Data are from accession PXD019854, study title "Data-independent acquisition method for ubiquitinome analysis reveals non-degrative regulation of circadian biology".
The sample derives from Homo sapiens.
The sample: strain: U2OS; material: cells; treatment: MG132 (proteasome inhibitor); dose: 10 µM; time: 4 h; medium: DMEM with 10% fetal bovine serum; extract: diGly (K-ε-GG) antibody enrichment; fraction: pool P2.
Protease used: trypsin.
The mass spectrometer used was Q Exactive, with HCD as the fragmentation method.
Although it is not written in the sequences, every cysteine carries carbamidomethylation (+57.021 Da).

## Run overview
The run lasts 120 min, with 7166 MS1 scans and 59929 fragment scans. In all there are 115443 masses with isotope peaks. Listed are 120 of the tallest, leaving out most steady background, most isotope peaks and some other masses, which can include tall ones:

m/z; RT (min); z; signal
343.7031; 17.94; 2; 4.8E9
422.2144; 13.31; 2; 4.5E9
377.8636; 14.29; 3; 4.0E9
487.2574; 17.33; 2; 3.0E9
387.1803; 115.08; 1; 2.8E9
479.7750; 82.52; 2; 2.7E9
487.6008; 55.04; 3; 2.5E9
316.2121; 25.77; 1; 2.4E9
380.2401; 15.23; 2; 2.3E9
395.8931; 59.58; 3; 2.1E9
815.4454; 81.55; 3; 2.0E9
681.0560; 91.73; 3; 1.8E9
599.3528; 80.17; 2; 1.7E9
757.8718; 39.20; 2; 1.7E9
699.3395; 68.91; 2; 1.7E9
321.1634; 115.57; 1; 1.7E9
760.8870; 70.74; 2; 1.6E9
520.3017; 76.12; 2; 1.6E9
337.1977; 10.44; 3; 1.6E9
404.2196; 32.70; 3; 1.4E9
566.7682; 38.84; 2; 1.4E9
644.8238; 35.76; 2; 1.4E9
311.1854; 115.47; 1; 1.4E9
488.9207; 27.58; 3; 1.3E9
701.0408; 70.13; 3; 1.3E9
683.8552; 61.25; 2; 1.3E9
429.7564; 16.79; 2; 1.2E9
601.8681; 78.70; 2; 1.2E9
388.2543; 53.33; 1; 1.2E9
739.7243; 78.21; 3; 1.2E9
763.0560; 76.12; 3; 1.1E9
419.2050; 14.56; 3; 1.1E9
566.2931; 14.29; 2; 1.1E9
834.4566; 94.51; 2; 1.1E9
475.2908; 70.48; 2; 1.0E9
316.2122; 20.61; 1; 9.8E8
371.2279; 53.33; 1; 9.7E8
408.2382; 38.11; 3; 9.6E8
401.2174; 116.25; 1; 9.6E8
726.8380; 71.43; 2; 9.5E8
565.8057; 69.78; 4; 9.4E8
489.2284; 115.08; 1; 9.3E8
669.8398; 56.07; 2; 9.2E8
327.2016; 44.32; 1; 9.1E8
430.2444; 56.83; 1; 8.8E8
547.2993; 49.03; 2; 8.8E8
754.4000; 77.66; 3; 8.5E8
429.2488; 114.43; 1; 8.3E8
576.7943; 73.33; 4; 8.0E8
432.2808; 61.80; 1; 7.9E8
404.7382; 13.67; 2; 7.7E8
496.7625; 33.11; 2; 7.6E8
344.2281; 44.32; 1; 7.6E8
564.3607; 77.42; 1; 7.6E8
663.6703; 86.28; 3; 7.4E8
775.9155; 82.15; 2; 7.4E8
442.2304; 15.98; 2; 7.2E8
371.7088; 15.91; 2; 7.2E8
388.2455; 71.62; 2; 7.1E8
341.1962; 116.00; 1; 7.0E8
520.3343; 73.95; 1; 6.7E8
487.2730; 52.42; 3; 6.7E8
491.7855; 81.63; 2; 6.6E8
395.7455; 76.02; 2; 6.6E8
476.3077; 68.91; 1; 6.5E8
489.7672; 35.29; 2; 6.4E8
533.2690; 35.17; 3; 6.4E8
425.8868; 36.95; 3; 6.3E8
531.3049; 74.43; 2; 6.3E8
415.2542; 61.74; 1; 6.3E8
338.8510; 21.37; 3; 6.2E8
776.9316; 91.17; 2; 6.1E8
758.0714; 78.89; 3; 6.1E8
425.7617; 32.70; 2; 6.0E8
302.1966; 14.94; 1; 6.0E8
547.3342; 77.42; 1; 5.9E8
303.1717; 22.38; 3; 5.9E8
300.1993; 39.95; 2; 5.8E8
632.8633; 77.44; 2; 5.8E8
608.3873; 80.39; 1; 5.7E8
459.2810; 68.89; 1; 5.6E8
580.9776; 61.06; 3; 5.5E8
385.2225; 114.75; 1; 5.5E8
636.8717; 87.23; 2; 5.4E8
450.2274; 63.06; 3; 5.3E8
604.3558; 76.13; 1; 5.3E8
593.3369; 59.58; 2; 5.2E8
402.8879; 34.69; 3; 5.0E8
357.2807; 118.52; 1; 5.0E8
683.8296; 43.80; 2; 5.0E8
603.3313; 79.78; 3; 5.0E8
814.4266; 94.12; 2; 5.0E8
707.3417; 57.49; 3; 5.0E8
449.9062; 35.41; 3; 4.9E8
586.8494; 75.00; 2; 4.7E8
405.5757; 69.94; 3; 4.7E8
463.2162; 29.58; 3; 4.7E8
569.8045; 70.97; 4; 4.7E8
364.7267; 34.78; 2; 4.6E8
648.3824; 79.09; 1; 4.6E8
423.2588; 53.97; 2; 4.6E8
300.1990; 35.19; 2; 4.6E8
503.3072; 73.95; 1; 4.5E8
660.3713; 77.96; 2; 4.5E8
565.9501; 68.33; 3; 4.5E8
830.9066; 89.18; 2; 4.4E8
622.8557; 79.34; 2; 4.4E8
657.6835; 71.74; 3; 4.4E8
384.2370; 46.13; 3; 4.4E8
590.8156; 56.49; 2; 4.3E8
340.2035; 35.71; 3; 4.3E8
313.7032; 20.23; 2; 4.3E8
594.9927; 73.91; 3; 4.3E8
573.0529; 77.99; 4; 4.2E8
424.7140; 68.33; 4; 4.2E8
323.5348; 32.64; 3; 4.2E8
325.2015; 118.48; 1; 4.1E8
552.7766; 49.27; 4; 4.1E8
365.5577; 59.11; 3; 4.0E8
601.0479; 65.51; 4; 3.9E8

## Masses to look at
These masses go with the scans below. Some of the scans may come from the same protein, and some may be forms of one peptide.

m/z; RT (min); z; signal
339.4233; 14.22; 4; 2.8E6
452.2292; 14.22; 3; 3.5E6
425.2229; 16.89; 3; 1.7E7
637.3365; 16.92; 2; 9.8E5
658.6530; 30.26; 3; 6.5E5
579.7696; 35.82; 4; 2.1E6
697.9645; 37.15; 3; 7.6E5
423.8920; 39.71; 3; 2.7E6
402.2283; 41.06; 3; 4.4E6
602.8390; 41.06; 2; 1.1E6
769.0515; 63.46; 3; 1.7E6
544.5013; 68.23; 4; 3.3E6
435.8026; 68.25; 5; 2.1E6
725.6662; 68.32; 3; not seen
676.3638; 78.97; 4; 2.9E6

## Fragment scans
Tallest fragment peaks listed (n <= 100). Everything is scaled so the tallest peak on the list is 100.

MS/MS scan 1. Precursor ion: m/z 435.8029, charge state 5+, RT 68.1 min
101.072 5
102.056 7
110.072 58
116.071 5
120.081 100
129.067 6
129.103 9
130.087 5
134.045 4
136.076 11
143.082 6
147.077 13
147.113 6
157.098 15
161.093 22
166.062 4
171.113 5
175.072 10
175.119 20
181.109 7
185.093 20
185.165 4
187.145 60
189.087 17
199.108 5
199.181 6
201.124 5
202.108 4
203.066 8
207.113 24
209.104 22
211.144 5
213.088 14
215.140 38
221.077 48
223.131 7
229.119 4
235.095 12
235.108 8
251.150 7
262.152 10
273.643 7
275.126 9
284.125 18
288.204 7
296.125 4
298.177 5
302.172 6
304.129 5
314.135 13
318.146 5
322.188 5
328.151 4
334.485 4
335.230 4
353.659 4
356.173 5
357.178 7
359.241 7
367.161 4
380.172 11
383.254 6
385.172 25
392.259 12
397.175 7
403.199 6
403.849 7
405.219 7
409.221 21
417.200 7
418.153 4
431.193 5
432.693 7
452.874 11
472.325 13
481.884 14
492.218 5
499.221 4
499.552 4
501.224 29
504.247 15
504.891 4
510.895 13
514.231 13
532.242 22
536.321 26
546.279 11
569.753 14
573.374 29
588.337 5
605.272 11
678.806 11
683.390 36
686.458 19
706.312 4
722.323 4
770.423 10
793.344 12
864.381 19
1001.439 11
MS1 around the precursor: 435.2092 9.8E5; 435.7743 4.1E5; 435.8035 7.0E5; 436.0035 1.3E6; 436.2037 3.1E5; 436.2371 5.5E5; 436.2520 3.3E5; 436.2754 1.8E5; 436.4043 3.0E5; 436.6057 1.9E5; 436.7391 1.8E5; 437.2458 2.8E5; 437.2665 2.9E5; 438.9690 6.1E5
Sequence: TPDAFISSFAHHASCHFSR, probability 0.99
Peaks accounted for:
175.12 → y1
262.15 → y2
409.22 → y3
546.28 → y4
273.64 → y4++
706.31 → y5
353.66 → y5++
793.34 → y6
397.18 → y6++
864.38 → y7
432.69 → y7++
1001.44 → y8
501.22 → y8++
334.49 → y8+++
569.75 → y9++
380.17 → y9+++
605.27 → y10++
403.85 → y10+++
678.81 → y11++
452.87 → y11+++
722.32 → y12++
481.88 → y12+++
510.90 → y13+++
199.11 → b2
314.14 → b3
385.17 → b4
532.24 → b5
492.22 → y8-H2O++
296.13 → b3-H2O
367.16 → b4-H2O
514.23 → b5-H2O
171.11 → a2
357.18 → a4
504.25 → a5
147.08 → SS-CO internal
175.07 → SS internal
181.11 → AH-CO internal
201.12 → IS internal
207.11 → SF-CO internal
209.10 → AH internal
213.09 → PD internal
235.11 → SF internal
275.13 → HH internal
284.13 → PDA internal
356.17 → FAH internal
417.20 → AHHA internal
431.19 → PDAF internal
110.07 → imm. H
120.08 → imm. F
Likely also present: SPLTLALR (2+), giving b2 185.09, y2 288.20, b3 298.18, y3 359.24, y4 472.33, y5 573.37, y6 686.46

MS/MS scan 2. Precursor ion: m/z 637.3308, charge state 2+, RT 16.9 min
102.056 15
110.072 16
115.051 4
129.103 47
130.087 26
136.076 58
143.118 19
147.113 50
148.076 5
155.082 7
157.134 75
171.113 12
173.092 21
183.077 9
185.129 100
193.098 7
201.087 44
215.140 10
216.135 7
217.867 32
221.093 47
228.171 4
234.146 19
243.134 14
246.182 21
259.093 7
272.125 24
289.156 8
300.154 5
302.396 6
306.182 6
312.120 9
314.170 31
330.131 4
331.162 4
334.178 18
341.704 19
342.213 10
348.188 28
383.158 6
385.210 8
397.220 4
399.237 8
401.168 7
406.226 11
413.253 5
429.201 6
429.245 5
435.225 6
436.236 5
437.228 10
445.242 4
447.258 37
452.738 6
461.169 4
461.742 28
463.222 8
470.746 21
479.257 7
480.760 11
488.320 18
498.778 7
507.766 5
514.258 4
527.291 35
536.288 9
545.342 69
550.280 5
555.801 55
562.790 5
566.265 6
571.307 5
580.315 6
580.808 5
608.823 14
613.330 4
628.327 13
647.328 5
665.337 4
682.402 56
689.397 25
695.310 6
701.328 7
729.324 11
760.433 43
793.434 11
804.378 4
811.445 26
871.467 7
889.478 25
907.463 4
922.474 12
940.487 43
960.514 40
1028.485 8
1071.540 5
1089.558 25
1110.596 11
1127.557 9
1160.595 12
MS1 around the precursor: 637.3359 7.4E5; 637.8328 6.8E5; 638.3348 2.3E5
Sequence: YGIEEHGK[GG]VK, probability 0.99
Peaks accounted for:
147.11 → y1
246.18 → y2
488.32 → y3
545.34 → y4
682.40 → y5
341.70 → y5++
811.45 → y6
406.23 → y6++
940.49 → y7
470.75 → y7++
527.29 → y8++
1110.60 → y9
555.80 → y9++
221.09 → b2
334.18 → b3
463.22 → b4
729.32 → b6
1028.49 → b8
1127.56 → b9
129.10 → y1-H2O
130.09 → y1-NH3
228.17 → y2-H2O
793.43 → y6-H2O
397.22 → y6-H2O++
922.47 → y7-H2O
461.74 → y7-H2O++
193.10 → a2
306.18 → a3
435.23 → a4
701.33 → a6
628.33 → parent-H2O++
143.12 → GI-CO internal
171.11 → GI internal
215.14 → IE-CO internal
243.13 → IE internal
259.09 → EE internal
300.15 → GIE internal
342.21 → K[GG]V internal
399.24 → GK[GG]V internal
429.20 → GIEE internal
437.23 → HGK[GG] internal
102.06 → imm. E
110.07 → imm. H
136.08 → imm. Y

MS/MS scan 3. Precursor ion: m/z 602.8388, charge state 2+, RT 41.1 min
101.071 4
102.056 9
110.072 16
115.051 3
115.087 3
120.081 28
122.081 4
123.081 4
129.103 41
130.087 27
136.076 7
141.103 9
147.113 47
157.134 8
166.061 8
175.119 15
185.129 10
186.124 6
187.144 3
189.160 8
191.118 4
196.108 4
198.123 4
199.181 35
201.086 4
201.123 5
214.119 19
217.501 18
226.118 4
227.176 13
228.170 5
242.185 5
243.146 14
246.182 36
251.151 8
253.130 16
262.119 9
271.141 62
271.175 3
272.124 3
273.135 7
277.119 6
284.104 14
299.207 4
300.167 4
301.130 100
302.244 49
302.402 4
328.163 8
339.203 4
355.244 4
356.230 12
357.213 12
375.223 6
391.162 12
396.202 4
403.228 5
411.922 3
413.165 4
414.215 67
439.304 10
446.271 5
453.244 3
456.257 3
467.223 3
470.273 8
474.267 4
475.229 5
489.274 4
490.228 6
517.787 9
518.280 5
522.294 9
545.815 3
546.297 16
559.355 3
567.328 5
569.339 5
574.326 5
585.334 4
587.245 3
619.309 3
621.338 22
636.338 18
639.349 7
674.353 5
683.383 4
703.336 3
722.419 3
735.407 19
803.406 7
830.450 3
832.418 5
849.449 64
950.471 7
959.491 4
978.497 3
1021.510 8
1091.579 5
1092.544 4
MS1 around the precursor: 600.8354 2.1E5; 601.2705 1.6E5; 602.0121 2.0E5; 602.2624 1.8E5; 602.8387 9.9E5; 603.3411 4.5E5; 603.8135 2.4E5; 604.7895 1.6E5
Sequence: LK[GG]NVNFEVK, probability 0.99
Peaks accounted for:
147.11 → y1
246.18 → y2
375.22 → y3
522.29 → y4
636.34 → y5
735.41 → y6
849.45 → y7
1091.58 → y8
546.30 → y8++
356.23 → b2
470.27 → b3
569.34 → b4
683.38 → b5
830.45 → b6
959.49 → b7
129.10 → y1-H2O
130.09 → y1-NH3
228.17 → y2-H2O
357.21 → y3-H2O
619.31 → y5-NH3
832.42 → y7-NH3
339.20 → b2-NH3
453.24 → b3-NH3
328.16 → NVN internal
391.16 → NFE internal
456.26 → K[GG]NV internal
475.23 → NVNF internal
490.23 → VNFE internal
102.06 → imm. E
120.08 → imm. F

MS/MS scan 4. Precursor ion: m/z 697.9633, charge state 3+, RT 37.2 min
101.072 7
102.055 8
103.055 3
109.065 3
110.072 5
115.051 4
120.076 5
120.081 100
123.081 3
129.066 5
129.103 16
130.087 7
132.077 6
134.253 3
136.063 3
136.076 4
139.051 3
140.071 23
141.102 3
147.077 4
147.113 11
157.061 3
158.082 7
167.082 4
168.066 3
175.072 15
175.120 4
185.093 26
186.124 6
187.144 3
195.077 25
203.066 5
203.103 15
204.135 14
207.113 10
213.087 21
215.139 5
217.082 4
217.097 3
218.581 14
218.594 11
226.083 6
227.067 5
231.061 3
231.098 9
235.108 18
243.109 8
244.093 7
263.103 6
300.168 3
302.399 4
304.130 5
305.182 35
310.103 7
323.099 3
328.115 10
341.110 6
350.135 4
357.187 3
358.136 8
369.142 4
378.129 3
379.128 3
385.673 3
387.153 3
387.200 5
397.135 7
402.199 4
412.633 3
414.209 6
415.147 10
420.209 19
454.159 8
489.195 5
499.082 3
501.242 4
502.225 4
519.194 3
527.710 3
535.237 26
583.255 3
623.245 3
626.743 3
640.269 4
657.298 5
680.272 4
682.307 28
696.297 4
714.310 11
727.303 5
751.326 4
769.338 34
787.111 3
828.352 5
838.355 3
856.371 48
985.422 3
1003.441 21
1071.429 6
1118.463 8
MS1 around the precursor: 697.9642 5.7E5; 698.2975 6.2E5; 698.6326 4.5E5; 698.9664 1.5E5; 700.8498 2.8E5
Sequence: ETDSGK[GG]NQDFSSFDDTGK, probability 0.99
Peaks accounted for:
147.11 → y1
204.14 → y2
305.18 → y3
420.21 → y4
535.24 → y5
682.31 → y6
769.34 → y7
856.37 → y8
1003.44 → y9
502.23 → y9++
1118.46 → y10
231.10 → b2
129.10 → y1-H2O
130.09 → y1-NH3
186.12 → y2-H2O
402.20 → y4-H2O
751.33 → y7-H2O
838.36 → y8-H2O
985.42 → y9-H2O
213.09 → b2-H2O
328.12 → b3-H2O
415.15 → b4-H2O
714.31 → b6-H2O
828.35 → b7-H2O
1071.43 → b9-H2O
102.06 → a1
203.10 → a2
147.08 → SS-CO internal
157.06 → SS-H2O internal
175.07 → SS internal
203.07 → DS internal
207.11 → FS-CO internal
217.08 → TD internal
217.10 → FS-H2O internal
231.06 → DD internal
235.11 → FS internal
243.11 → NQ internal
244.09 → QD internal
263.10 → DF internal
300.17 → GK[GG] internal
350.14 → DFS internal
357.19 → K[GG]N internal
358.14 → NQD internal
378.13 → FDD internal
387.20 → SGK[GG] internal
414.21 → GK[GG]N internal
501.24 → SGK[GG]N internal
101.07 → imm. Q
120.08 → imm. F

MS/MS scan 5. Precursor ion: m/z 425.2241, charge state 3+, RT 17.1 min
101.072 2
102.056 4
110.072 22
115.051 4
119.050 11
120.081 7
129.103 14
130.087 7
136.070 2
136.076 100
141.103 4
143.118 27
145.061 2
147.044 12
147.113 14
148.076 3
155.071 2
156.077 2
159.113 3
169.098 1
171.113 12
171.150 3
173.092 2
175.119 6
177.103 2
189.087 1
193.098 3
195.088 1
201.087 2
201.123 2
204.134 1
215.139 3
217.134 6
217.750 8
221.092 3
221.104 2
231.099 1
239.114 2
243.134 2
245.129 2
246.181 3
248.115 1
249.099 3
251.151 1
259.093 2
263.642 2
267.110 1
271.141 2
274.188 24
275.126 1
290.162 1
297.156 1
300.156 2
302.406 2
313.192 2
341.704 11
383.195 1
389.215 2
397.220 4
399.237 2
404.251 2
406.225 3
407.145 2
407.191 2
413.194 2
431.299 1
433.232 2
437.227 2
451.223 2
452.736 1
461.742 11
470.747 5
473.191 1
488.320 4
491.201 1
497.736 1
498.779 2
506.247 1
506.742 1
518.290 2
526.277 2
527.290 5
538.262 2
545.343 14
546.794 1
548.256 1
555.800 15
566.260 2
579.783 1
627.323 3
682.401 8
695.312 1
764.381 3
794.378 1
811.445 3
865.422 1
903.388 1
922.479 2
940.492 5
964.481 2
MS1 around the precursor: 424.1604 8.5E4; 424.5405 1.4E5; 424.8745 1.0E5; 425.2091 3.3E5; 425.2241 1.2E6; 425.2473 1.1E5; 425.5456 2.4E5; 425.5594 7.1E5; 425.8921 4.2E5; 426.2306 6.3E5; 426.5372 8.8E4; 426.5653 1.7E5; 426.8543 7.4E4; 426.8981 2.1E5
The same neutral mass as scan 2, at another charge and at about the same time. Recurring here: that scan's y5, y5++, y6, y6++, y7, y7++, y8++ and y9++.
Sequence: YGIEEHGK[GG]VK, probability 0.99
Peaks accounted for:
147.11 → y1
246.18 → y2
488.32 → y3
545.34 → y4
682.40 → y5
341.70 → y5++
811.45 → y6
406.23 → y6++
940.49 → y7
470.75 → y7++
527.29 → y8++
555.80 → y9++
221.09 → b2
129.10 → y1-H2O
130.09 → y1-NH3
397.22 → y6-H2O++
922.48 → y7-H2O
461.74 → y7-H2O++
518.29 → y8-H2O++
546.79 → y9-H2O++
193.10 → a2
143.12 → GI-CO internal
171.11 → GI internal
195.09 → HG internal
215.14 → IE-CO internal
231.10 → EE-CO internal
239.11 → EH-CO internal
243.13 → IE internal
249.10 → EH-H2O internal
259.09 → EE internal
267.11 → EH internal
300.16 → GIE internal
399.24 → GK[GG]V internal
437.23 → HGK[GG] internal
102.06 → imm. E
110.07 → imm. H
136.08 → imm. Y

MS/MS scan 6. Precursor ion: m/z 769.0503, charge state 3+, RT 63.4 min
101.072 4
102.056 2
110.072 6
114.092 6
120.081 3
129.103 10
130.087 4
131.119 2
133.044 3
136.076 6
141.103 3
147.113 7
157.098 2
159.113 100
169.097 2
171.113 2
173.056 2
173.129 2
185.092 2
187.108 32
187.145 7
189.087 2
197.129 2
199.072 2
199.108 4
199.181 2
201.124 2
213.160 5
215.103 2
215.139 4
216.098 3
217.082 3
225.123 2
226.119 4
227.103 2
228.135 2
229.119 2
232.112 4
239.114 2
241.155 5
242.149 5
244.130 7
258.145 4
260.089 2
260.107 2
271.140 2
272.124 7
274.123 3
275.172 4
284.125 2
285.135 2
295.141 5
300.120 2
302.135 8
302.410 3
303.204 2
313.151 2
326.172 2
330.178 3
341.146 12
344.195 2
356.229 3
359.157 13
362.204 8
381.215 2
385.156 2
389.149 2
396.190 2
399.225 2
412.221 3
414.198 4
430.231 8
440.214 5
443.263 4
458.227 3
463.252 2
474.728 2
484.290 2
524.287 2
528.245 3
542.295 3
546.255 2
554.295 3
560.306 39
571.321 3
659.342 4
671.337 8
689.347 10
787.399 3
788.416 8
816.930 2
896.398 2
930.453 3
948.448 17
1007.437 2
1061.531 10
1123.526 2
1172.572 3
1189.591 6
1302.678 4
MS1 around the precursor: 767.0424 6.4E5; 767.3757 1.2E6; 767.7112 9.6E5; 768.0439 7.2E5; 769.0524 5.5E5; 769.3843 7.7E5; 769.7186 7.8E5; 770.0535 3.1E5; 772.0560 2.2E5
Sequence: SVDGVSESK[GG]LQICVEPTSQK, probability 0.99
Peaks accounted for:
147.11 → y1
275.17 → y2
362.20 → y3
463.25 → y4
560.31 → y5
689.35 → y6
788.42 → y7
948.45 → y8
474.73 → y8++
1061.53 → y9
1189.59 → y10
1302.68 → y11
187.11 → b2
302.14 → b3
359.16 → b4
458.23 → b5
129.10 → y1-H2O
130.09 → y1-NH3
258.15 → y2-NH3
344.20 → y3-H2O
542.30 → y5-H2O
671.34 → y6-H2O
1172.57 → y10-NH3
169.10 → b2-H2O
284.13 → b3-H2O
341.15 → b4-H2O
440.21 → b5-H2O
159.11 → a2
430.23 → a5
157.10 → GV internal
171.11 → PT-CO internal
173.06 → DG internal
189.09 → TS internal
199.07 → SE-H2O internal
199.11 → PT internal
201.12 → VE-CO internal
215.10 → VD internal
216.10 → SQ internal
217.08 → SE internal
226.12 → GVS-H2O internal
227.10 → EP internal
229.12 → VE internal
232.11 → CV-CO internal
242.15 → LQ internal
244.13 → GVS internal
260.11 → CV internal
272.12 → VDG internal
274.12 → IC internal
326.17 → VEP internal
330.18 → SK[GG] internal
356.23 → K[GG]L internal
389.15 → CVE internal
414.20 → PTSQ internal
443.26 → SK[GG]L internal
484.29 → K[GG]LQ internal
546.26 → SESK[GG] internal
571.32 → SK[GG]LQ internal
101.07 → imm. Q
102.06 → imm. E
133.04 → imm. C(cam)

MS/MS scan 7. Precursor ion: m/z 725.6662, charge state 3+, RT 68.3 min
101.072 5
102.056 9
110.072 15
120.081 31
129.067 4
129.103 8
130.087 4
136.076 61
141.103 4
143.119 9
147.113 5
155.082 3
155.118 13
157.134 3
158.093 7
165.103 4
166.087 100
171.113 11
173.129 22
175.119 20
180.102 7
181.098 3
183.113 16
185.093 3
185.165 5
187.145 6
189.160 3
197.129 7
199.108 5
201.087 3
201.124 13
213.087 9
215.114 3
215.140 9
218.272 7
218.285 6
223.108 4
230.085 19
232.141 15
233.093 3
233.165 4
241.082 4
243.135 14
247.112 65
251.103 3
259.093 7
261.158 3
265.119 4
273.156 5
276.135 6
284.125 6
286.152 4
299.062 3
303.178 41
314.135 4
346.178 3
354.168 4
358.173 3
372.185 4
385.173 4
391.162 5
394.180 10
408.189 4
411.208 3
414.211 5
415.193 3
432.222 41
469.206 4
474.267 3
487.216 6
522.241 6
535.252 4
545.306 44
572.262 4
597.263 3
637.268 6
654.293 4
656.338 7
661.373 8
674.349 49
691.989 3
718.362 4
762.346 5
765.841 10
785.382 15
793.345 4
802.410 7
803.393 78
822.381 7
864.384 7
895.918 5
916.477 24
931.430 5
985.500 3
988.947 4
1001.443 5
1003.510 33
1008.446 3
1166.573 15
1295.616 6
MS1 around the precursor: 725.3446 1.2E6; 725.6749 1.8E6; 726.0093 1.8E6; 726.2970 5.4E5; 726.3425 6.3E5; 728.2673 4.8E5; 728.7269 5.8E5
The same neutral mass as scan 1, in a different charge state and at about the same time. Shared peaks include scan 1's b2, b3, b4, y1, y6, y7 and y8.
Sequence: TPDAFISSFAHHASCHFSR, probability 0.90
Peaks accounted for:
175.12 → y1
793.35 → y6
864.38 → y7
1001.44 → y8
765.84 → y13++
822.38 → y14++
895.92 → y15++
931.43 → y16++
988.95 → y17++
691.99 → y18+++
199.11 → b2
314.14 → b3
385.17 → b4
158.09 → y1-NH3
181.10 → b2-H2O
171.11 → a2
110.07 → imm. H
120.08 → imm. F

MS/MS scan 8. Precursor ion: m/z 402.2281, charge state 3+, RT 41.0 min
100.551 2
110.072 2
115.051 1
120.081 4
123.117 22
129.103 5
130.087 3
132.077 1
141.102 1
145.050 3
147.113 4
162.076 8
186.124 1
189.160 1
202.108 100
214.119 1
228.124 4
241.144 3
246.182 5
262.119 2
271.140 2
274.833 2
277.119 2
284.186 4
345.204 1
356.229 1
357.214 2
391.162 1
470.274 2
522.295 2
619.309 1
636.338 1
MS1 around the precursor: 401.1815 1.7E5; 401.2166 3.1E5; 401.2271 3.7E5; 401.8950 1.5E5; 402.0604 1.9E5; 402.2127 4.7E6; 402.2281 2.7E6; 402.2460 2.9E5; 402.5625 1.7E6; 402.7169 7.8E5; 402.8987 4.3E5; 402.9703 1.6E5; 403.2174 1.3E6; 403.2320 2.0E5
The same neutral mass as scan 3, in a different charge state and at about the same time. Shared peaks include scan 3's b2, b3, y1, y2, y4 and y5.
Sequence: LK[GG]NVNFEVK, probability 0.90
Peaks accounted for:
147.11 → y1
246.18 → y2
522.30 → y4
636.34 → y5
356.23 → b2
470.27 → b3
129.10 → y1-H2O
130.09 → y1-NH3
357.21 → y3-H2O
619.31 → y5-NH3
120.08 → imm. F

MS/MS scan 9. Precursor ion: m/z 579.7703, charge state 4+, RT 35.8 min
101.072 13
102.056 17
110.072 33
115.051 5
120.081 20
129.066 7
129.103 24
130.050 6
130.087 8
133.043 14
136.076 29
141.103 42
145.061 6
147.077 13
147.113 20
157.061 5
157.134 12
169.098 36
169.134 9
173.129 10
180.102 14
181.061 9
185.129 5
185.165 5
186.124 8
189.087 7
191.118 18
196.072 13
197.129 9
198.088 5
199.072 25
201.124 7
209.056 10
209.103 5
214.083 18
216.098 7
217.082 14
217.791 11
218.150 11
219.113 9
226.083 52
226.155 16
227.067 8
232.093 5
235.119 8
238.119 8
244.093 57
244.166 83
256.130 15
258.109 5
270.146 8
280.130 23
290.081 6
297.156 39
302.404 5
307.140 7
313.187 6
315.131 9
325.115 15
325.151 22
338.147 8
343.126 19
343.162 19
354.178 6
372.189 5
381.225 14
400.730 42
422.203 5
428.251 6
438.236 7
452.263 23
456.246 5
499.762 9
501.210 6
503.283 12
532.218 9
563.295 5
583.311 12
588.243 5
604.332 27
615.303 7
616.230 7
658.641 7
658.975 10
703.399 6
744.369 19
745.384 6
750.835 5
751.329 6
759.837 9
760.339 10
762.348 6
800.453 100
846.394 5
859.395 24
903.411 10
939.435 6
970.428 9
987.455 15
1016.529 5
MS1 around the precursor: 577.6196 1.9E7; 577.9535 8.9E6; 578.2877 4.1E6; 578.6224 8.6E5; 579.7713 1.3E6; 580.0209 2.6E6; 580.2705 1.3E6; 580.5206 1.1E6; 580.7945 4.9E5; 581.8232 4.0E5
Sequence: ENVPASSLCEK[GG]QDYEAHPK, probability 0.99
Peaks accounted for:
147.11 → y1
244.17 → y2
381.23 → y3
191.12 → y3++
452.26 → y4
744.37 → y6
859.40 → y7
987.46 → y8
615.30 → y9++
759.84 → y11++
903.41 → y14++
658.64 → y16+++
244.09 → b2
343.16 → b3
129.10 → y1-H2O
130.09 → y1-NH3
226.16 → y2-H2O
563.30 → y5-H2O
970.43 → y8-NH3
750.84 → y11-H2O++
751.33 → y11-NH3++
226.08 → b2-H2O
227.07 → b2-NH3
325.15 → b3-H2O
422.20 → b4-H2O
102.06 → a1
216.10 → a2
238.12 → PAS-H2O internal
256.13 → PAS internal
338.15 → EAH internal
456.25 → PASSL internal
501.21 → YEAH internal
532.22 → CEK[GG] internal
101.07 → imm. Q
110.07 → imm. H
133.04 → imm. C(cam)
136.08 → imm. Y
658.98 → y16+++ M+1
760.34 → y11++ M+1

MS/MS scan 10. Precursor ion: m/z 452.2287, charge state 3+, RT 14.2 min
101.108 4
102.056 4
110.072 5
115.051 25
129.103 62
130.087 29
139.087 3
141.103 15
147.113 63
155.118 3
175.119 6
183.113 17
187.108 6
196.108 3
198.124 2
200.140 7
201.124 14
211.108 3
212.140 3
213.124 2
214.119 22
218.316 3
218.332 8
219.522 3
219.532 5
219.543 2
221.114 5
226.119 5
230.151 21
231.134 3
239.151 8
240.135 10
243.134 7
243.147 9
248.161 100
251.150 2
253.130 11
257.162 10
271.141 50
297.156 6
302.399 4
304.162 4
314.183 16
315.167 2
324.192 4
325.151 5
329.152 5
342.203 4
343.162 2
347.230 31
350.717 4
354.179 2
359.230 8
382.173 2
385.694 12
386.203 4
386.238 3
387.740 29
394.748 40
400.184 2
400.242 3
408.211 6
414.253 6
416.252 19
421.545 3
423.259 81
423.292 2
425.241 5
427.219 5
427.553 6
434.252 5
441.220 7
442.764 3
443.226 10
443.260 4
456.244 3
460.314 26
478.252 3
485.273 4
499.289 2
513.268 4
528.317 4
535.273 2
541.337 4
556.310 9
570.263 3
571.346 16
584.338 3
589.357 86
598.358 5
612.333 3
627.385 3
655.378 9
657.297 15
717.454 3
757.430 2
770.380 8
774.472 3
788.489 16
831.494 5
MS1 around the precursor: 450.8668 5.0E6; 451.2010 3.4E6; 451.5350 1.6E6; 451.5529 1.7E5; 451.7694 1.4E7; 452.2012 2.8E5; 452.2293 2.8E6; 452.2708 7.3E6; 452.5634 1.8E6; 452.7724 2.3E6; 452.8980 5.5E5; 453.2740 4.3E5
Sequence: EVNK[GG]LSEHER, probability 0.90
Peaks accounted for:
175.12 → y1
304.16 → y2
441.22 → y3
221.11 → y3++
570.26 → y4
657.30 → y5
329.15 → y5++
770.38 → y6
385.69 → y6++
343.16 → b3
211.11 → b2-H2O
325.15 → b3-H2O
102.06 → a1
201.12 → a2
315.17 → a3
110.07 → imm. H

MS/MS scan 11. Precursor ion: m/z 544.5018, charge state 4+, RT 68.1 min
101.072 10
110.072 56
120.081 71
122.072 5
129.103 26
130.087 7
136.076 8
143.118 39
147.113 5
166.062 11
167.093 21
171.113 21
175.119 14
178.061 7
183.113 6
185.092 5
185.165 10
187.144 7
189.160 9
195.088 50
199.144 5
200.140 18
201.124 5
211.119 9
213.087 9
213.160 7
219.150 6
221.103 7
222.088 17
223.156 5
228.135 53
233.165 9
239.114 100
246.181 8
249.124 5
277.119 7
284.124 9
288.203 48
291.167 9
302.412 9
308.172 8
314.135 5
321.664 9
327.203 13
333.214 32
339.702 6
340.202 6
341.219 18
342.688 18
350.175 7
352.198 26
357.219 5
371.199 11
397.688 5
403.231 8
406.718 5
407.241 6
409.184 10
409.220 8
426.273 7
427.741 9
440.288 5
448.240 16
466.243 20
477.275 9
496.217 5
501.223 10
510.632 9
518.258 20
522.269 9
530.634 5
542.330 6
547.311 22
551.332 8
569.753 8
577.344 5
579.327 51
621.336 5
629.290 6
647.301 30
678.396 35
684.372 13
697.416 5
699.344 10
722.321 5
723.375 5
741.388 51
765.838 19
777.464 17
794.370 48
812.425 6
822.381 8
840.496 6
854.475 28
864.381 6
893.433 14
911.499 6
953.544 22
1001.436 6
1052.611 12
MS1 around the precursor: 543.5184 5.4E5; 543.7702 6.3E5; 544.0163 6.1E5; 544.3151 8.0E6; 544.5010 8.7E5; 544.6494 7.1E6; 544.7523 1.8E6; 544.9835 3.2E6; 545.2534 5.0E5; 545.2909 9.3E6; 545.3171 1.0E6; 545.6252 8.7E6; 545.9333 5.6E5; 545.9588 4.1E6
Same neutral mass as scan 1, at another charge and at about the same time. The peaks in common include that scan's b3, y1, y3, y7, y8, y8++, y9++ and y12++.
Sequence: TPDAFISSFAHHASCHFSR, probability 0.99
Peaks accounted for:
175.12 → y1
409.22 → y3
864.38 → y7
1001.44 → y8
501.22 → y8++
569.75 → y9++
722.32 → y12++
765.84 → y13++
822.38 → y14++
314.14 → b3
647.30 → b12-H2O++
171.11 → a2
110.07 → imm. H
120.08 → imm. F

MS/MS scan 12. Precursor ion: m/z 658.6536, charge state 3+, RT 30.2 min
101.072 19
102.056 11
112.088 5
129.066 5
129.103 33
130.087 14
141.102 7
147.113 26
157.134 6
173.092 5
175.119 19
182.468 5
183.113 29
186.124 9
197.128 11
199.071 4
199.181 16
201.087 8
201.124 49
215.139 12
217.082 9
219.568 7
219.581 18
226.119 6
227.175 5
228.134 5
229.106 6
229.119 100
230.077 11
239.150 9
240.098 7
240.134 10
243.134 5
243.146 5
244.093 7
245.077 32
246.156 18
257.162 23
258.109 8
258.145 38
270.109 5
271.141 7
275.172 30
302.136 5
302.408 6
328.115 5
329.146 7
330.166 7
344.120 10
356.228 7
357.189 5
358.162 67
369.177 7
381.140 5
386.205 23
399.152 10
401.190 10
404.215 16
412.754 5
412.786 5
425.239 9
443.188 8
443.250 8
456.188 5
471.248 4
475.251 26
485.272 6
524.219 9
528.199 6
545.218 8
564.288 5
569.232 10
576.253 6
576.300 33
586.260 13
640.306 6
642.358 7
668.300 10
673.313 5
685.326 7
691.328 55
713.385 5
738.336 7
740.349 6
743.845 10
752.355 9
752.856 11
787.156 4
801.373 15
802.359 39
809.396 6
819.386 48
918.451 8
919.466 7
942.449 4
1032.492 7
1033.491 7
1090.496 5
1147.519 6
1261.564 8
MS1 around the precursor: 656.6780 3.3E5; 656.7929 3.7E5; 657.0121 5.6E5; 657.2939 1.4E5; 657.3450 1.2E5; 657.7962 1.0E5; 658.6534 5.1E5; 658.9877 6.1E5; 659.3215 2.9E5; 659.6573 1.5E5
Sequence: IDEIK[GG]NDNVQDTAEQK, probability 0.99
Peaks accounted for:
147.11 → y1
275.17 → y2
404.22 → y3
475.25 → y4
576.30 → y5
691.33 → y6
819.39 → y7
918.45 → y8
1032.49 → y9
1147.52 → y10
1261.56 → y11
752.36 → y12++
229.12 → b2
358.16 → b3
471.25 → b4
713.39 → b5
942.45 → b7
129.10 → y1-H2O
130.09 → y1-NH3
257.16 → y2-H2O
258.15 → y2-NH3
386.21 → y3-H2O
673.31 → y6-H2O
801.37 → y7-H2O
802.36 → y7-NH3
401.19 → y7-H2O++
743.85 → y12-NH3++
201.12 → a2
330.17 → a3
443.25 → a4
173.09 → TA internal
199.07 → DT-H2O internal
201.09 → AE internal
215.14 → EI-CO internal
217.08 → DT internal
228.13 → VQ internal
230.08 → ND internal
240.10 → EQ-H2O internal
243.13 → EI internal
244.09 → QD internal
245.08 → DE internal
258.11 → EQ internal
302.14 → TAE internal
329.15 → DNV internal
344.12 → NDN internal
356.23 → IK[GG] internal
357.19 → K[GG]N internal
443.19 → NDNV internal
485.27 → EIK[GG] internal
586.26 → K[GG]NDN internal
101.07 → imm. Q
102.06 → imm. E
752.86 → y12++ M+1
1033.49 → y9 M+1

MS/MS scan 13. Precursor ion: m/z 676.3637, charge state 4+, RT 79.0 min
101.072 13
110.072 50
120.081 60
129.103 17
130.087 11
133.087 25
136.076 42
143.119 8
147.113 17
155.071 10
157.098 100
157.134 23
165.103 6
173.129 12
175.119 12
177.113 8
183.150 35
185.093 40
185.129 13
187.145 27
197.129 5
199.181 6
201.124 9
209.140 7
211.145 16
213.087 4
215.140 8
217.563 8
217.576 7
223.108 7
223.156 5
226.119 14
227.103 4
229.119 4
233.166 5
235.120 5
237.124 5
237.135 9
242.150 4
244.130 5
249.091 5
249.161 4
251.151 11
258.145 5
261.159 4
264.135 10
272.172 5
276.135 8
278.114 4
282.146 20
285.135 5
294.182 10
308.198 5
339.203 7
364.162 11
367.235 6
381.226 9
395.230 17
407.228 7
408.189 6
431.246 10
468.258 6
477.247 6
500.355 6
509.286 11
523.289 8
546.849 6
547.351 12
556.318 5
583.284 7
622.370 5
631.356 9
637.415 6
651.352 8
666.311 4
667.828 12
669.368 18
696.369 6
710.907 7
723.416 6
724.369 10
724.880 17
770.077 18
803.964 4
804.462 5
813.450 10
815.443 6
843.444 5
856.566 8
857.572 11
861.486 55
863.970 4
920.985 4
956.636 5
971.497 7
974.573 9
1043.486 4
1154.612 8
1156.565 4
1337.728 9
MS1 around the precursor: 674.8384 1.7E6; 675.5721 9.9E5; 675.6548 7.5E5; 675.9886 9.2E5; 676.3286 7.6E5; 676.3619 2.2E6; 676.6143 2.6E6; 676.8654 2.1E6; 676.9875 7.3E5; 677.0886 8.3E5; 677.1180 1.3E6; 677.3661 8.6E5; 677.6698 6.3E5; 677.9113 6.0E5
Sequence: SPPLPQK[GG]DLFQPEHLPLQTQFK, probability 0.99
Peaks accounted for:
147.11 → y1
294.18 → y2
523.29 → y4
651.35 → y5
861.49 → y7
431.25 → y7++
974.57 → y8
556.32 → y9++
1337.73 → y11
669.37 → y11++
920.99 → y15++
1154.61 → y18++
770.08 → y18+++
185.09 → b2
282.15 → b3
395.23 → b4
129.10 → y1-H2O
130.09 → y1-NH3
724.88 → y12-NH3++
264.14 → b3-H2O
157.10 → a2
367.24 → a4
183.15 → PL-CO internal
201.12 → DL-CO internal
211.15 → PL internal
223.16 → HL-CO internal
226.12 → PQ internal
227.10 → PE internal
229.12 → DL internal
233.17 → LF-CO internal
242.15 → LQ internal
251.15 → HL internal
261.16 → LF internal
276.14 → FQ internal
308.20 → PPL internal
339.20 → LPQ internal
364.16 → PEH internal
468.26 → PQK[GG] internal
477.25 → PEHL internal
583.28 → PQK[GG]D internal
696.37 → PQK[GG]DL internal
843.44 → PQK[GG]DLF internal
101.07 → imm. Q
110.07 → imm. H
120.08 → imm. F

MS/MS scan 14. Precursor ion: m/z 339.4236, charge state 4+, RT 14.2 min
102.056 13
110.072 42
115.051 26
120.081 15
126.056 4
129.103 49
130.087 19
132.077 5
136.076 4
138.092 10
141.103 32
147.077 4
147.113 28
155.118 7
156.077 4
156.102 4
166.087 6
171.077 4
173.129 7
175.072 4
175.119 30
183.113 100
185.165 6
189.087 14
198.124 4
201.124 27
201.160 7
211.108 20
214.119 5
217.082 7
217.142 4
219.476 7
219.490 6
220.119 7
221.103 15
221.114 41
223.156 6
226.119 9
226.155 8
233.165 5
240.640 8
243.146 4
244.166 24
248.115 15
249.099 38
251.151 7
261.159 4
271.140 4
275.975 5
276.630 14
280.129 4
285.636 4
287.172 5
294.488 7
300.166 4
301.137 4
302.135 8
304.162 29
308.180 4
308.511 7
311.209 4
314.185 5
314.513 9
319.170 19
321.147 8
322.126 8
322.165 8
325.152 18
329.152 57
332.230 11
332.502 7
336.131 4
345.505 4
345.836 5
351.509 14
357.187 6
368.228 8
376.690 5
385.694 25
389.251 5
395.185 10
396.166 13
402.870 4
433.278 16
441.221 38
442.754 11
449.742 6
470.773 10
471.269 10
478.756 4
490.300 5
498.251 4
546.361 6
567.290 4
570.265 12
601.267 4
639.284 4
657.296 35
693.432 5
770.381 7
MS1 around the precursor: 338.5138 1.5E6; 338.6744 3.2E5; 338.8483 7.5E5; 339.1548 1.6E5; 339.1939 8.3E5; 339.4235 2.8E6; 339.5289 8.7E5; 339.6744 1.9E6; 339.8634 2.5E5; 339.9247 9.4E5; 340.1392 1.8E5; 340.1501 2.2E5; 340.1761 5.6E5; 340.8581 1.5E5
The same neutral mass as scan 10, at another charge and at about the same time. The peaks in common include scan 10's y2, y3, y3++, y4, y5, y5++, y6 and y6++.
Sequence: EVNK[GG]LSEHER, probability 0.99
Peaks accounted for:
175.12 → y1
304.16 → y2
441.22 → y3
221.11 → y3++
570.27 → y4
285.64 → y4++
657.30 → y5
329.15 → y5++
770.38 → y6
385.69 → y6++
276.63 → y4-H2O++
639.28 → y5-H2O
376.69 → y6-H2O++
498.25 → y7-NH3++
211.11 → b2-H2O
325.15 → b3-H2O
567.29 → b4-H2O
102.06 → a1
201.12 → a2
110.07 → imm. H

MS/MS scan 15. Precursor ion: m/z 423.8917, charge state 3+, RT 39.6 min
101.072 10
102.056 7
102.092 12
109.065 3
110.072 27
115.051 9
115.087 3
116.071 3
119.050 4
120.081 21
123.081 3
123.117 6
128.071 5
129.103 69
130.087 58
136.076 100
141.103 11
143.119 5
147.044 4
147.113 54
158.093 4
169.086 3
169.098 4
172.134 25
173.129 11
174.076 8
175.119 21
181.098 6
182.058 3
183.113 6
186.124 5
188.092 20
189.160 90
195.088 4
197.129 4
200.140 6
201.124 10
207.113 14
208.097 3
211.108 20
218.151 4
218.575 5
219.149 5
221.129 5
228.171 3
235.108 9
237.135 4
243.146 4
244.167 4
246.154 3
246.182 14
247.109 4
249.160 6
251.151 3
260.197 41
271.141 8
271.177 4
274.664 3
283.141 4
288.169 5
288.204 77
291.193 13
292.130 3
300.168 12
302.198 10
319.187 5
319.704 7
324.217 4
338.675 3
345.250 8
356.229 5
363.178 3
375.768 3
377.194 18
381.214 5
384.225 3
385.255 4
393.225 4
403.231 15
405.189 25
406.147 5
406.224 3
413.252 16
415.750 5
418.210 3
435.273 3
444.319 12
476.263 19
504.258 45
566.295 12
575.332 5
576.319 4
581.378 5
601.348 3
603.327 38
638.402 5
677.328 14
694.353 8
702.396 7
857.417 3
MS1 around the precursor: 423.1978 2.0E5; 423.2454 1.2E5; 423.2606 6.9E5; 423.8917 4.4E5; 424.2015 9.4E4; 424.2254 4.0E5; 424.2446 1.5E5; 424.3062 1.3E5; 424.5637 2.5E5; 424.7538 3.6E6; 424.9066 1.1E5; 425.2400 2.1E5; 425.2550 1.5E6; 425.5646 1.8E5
Sequence: GK[GG]IYQYDLR, probability 0.99
Peaks accounted for:
175.12 → y1
288.20 → y2
403.23 → y3
566.30 → y4
694.35 → y5
857.42 → y6
300.17 → b2
413.25 → b3
576.32 → b4
158.09 → y1-NH3
271.18 → y2-NH3
677.33 → y5-NH3
338.68 → y5-H2O++
283.14 → b2-NH3
385.26 → a3
101.07 → imm. Q
136.08 → imm. Y

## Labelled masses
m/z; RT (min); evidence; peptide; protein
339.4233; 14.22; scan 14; EVNK[GG]LSEHER; POLK
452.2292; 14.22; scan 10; EVNK[GG]LSEHER; POLK
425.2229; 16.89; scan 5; YGIEEHGK[GG]VK; GJA1
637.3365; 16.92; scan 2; YGIEEHGK[GG]VK; GJA1
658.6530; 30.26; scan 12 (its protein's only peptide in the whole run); IDEIK[GG]NDNVQDTAEQK; FAS (rests on one peptide)
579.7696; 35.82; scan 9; ENVPASSLCEK[GG]QDYEAHPK; POLK
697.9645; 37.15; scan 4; ETDSGK[GG]NQDFSSFDDTGK; NEDD1
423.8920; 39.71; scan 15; GK[GG]IYQYDLR; NEDD1
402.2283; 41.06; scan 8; LK[GG]NVNFEVK; POLK
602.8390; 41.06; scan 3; LK[GG]NVNFEVK; POLK
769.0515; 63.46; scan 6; SVDGVSESK[GG]LQICVEPTSQK; MALT1
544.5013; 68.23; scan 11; TPDAFISSFAHHASCHFSR; MALT1
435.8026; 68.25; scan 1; TPDAFISSFAHHASCHFSR; MALT1
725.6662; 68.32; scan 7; TPDAFISSFAHHASCHFSR; MALT1
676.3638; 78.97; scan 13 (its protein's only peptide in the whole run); SPPLPQK[GG]DLFQPEHLPLQTQFK; NECTIN3 (rests on one peptide)

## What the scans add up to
- Scans 1, 6, 7 and 11: 2 peptides of Mucosa-associated lymphoid tissue lymphoma translocation protein 1 (MALT1, Q9UDY8). These scans cover residues 218-237 and 782-800 of its 824 residues.
- Scans 3, 8, 9, 10 and 14: 3 peptides of DNA polymerase kappa (POLK, Q9UBT6). These scans cover residues 237-246, 460-468 and 673-691 of its 870 residues.
- Scans 4 and 15: 2 peptides of Protein NEDD1 (NEDD1, Q8NHV4). These scans cover residues 270-278 and 386-403 of its 660 residues.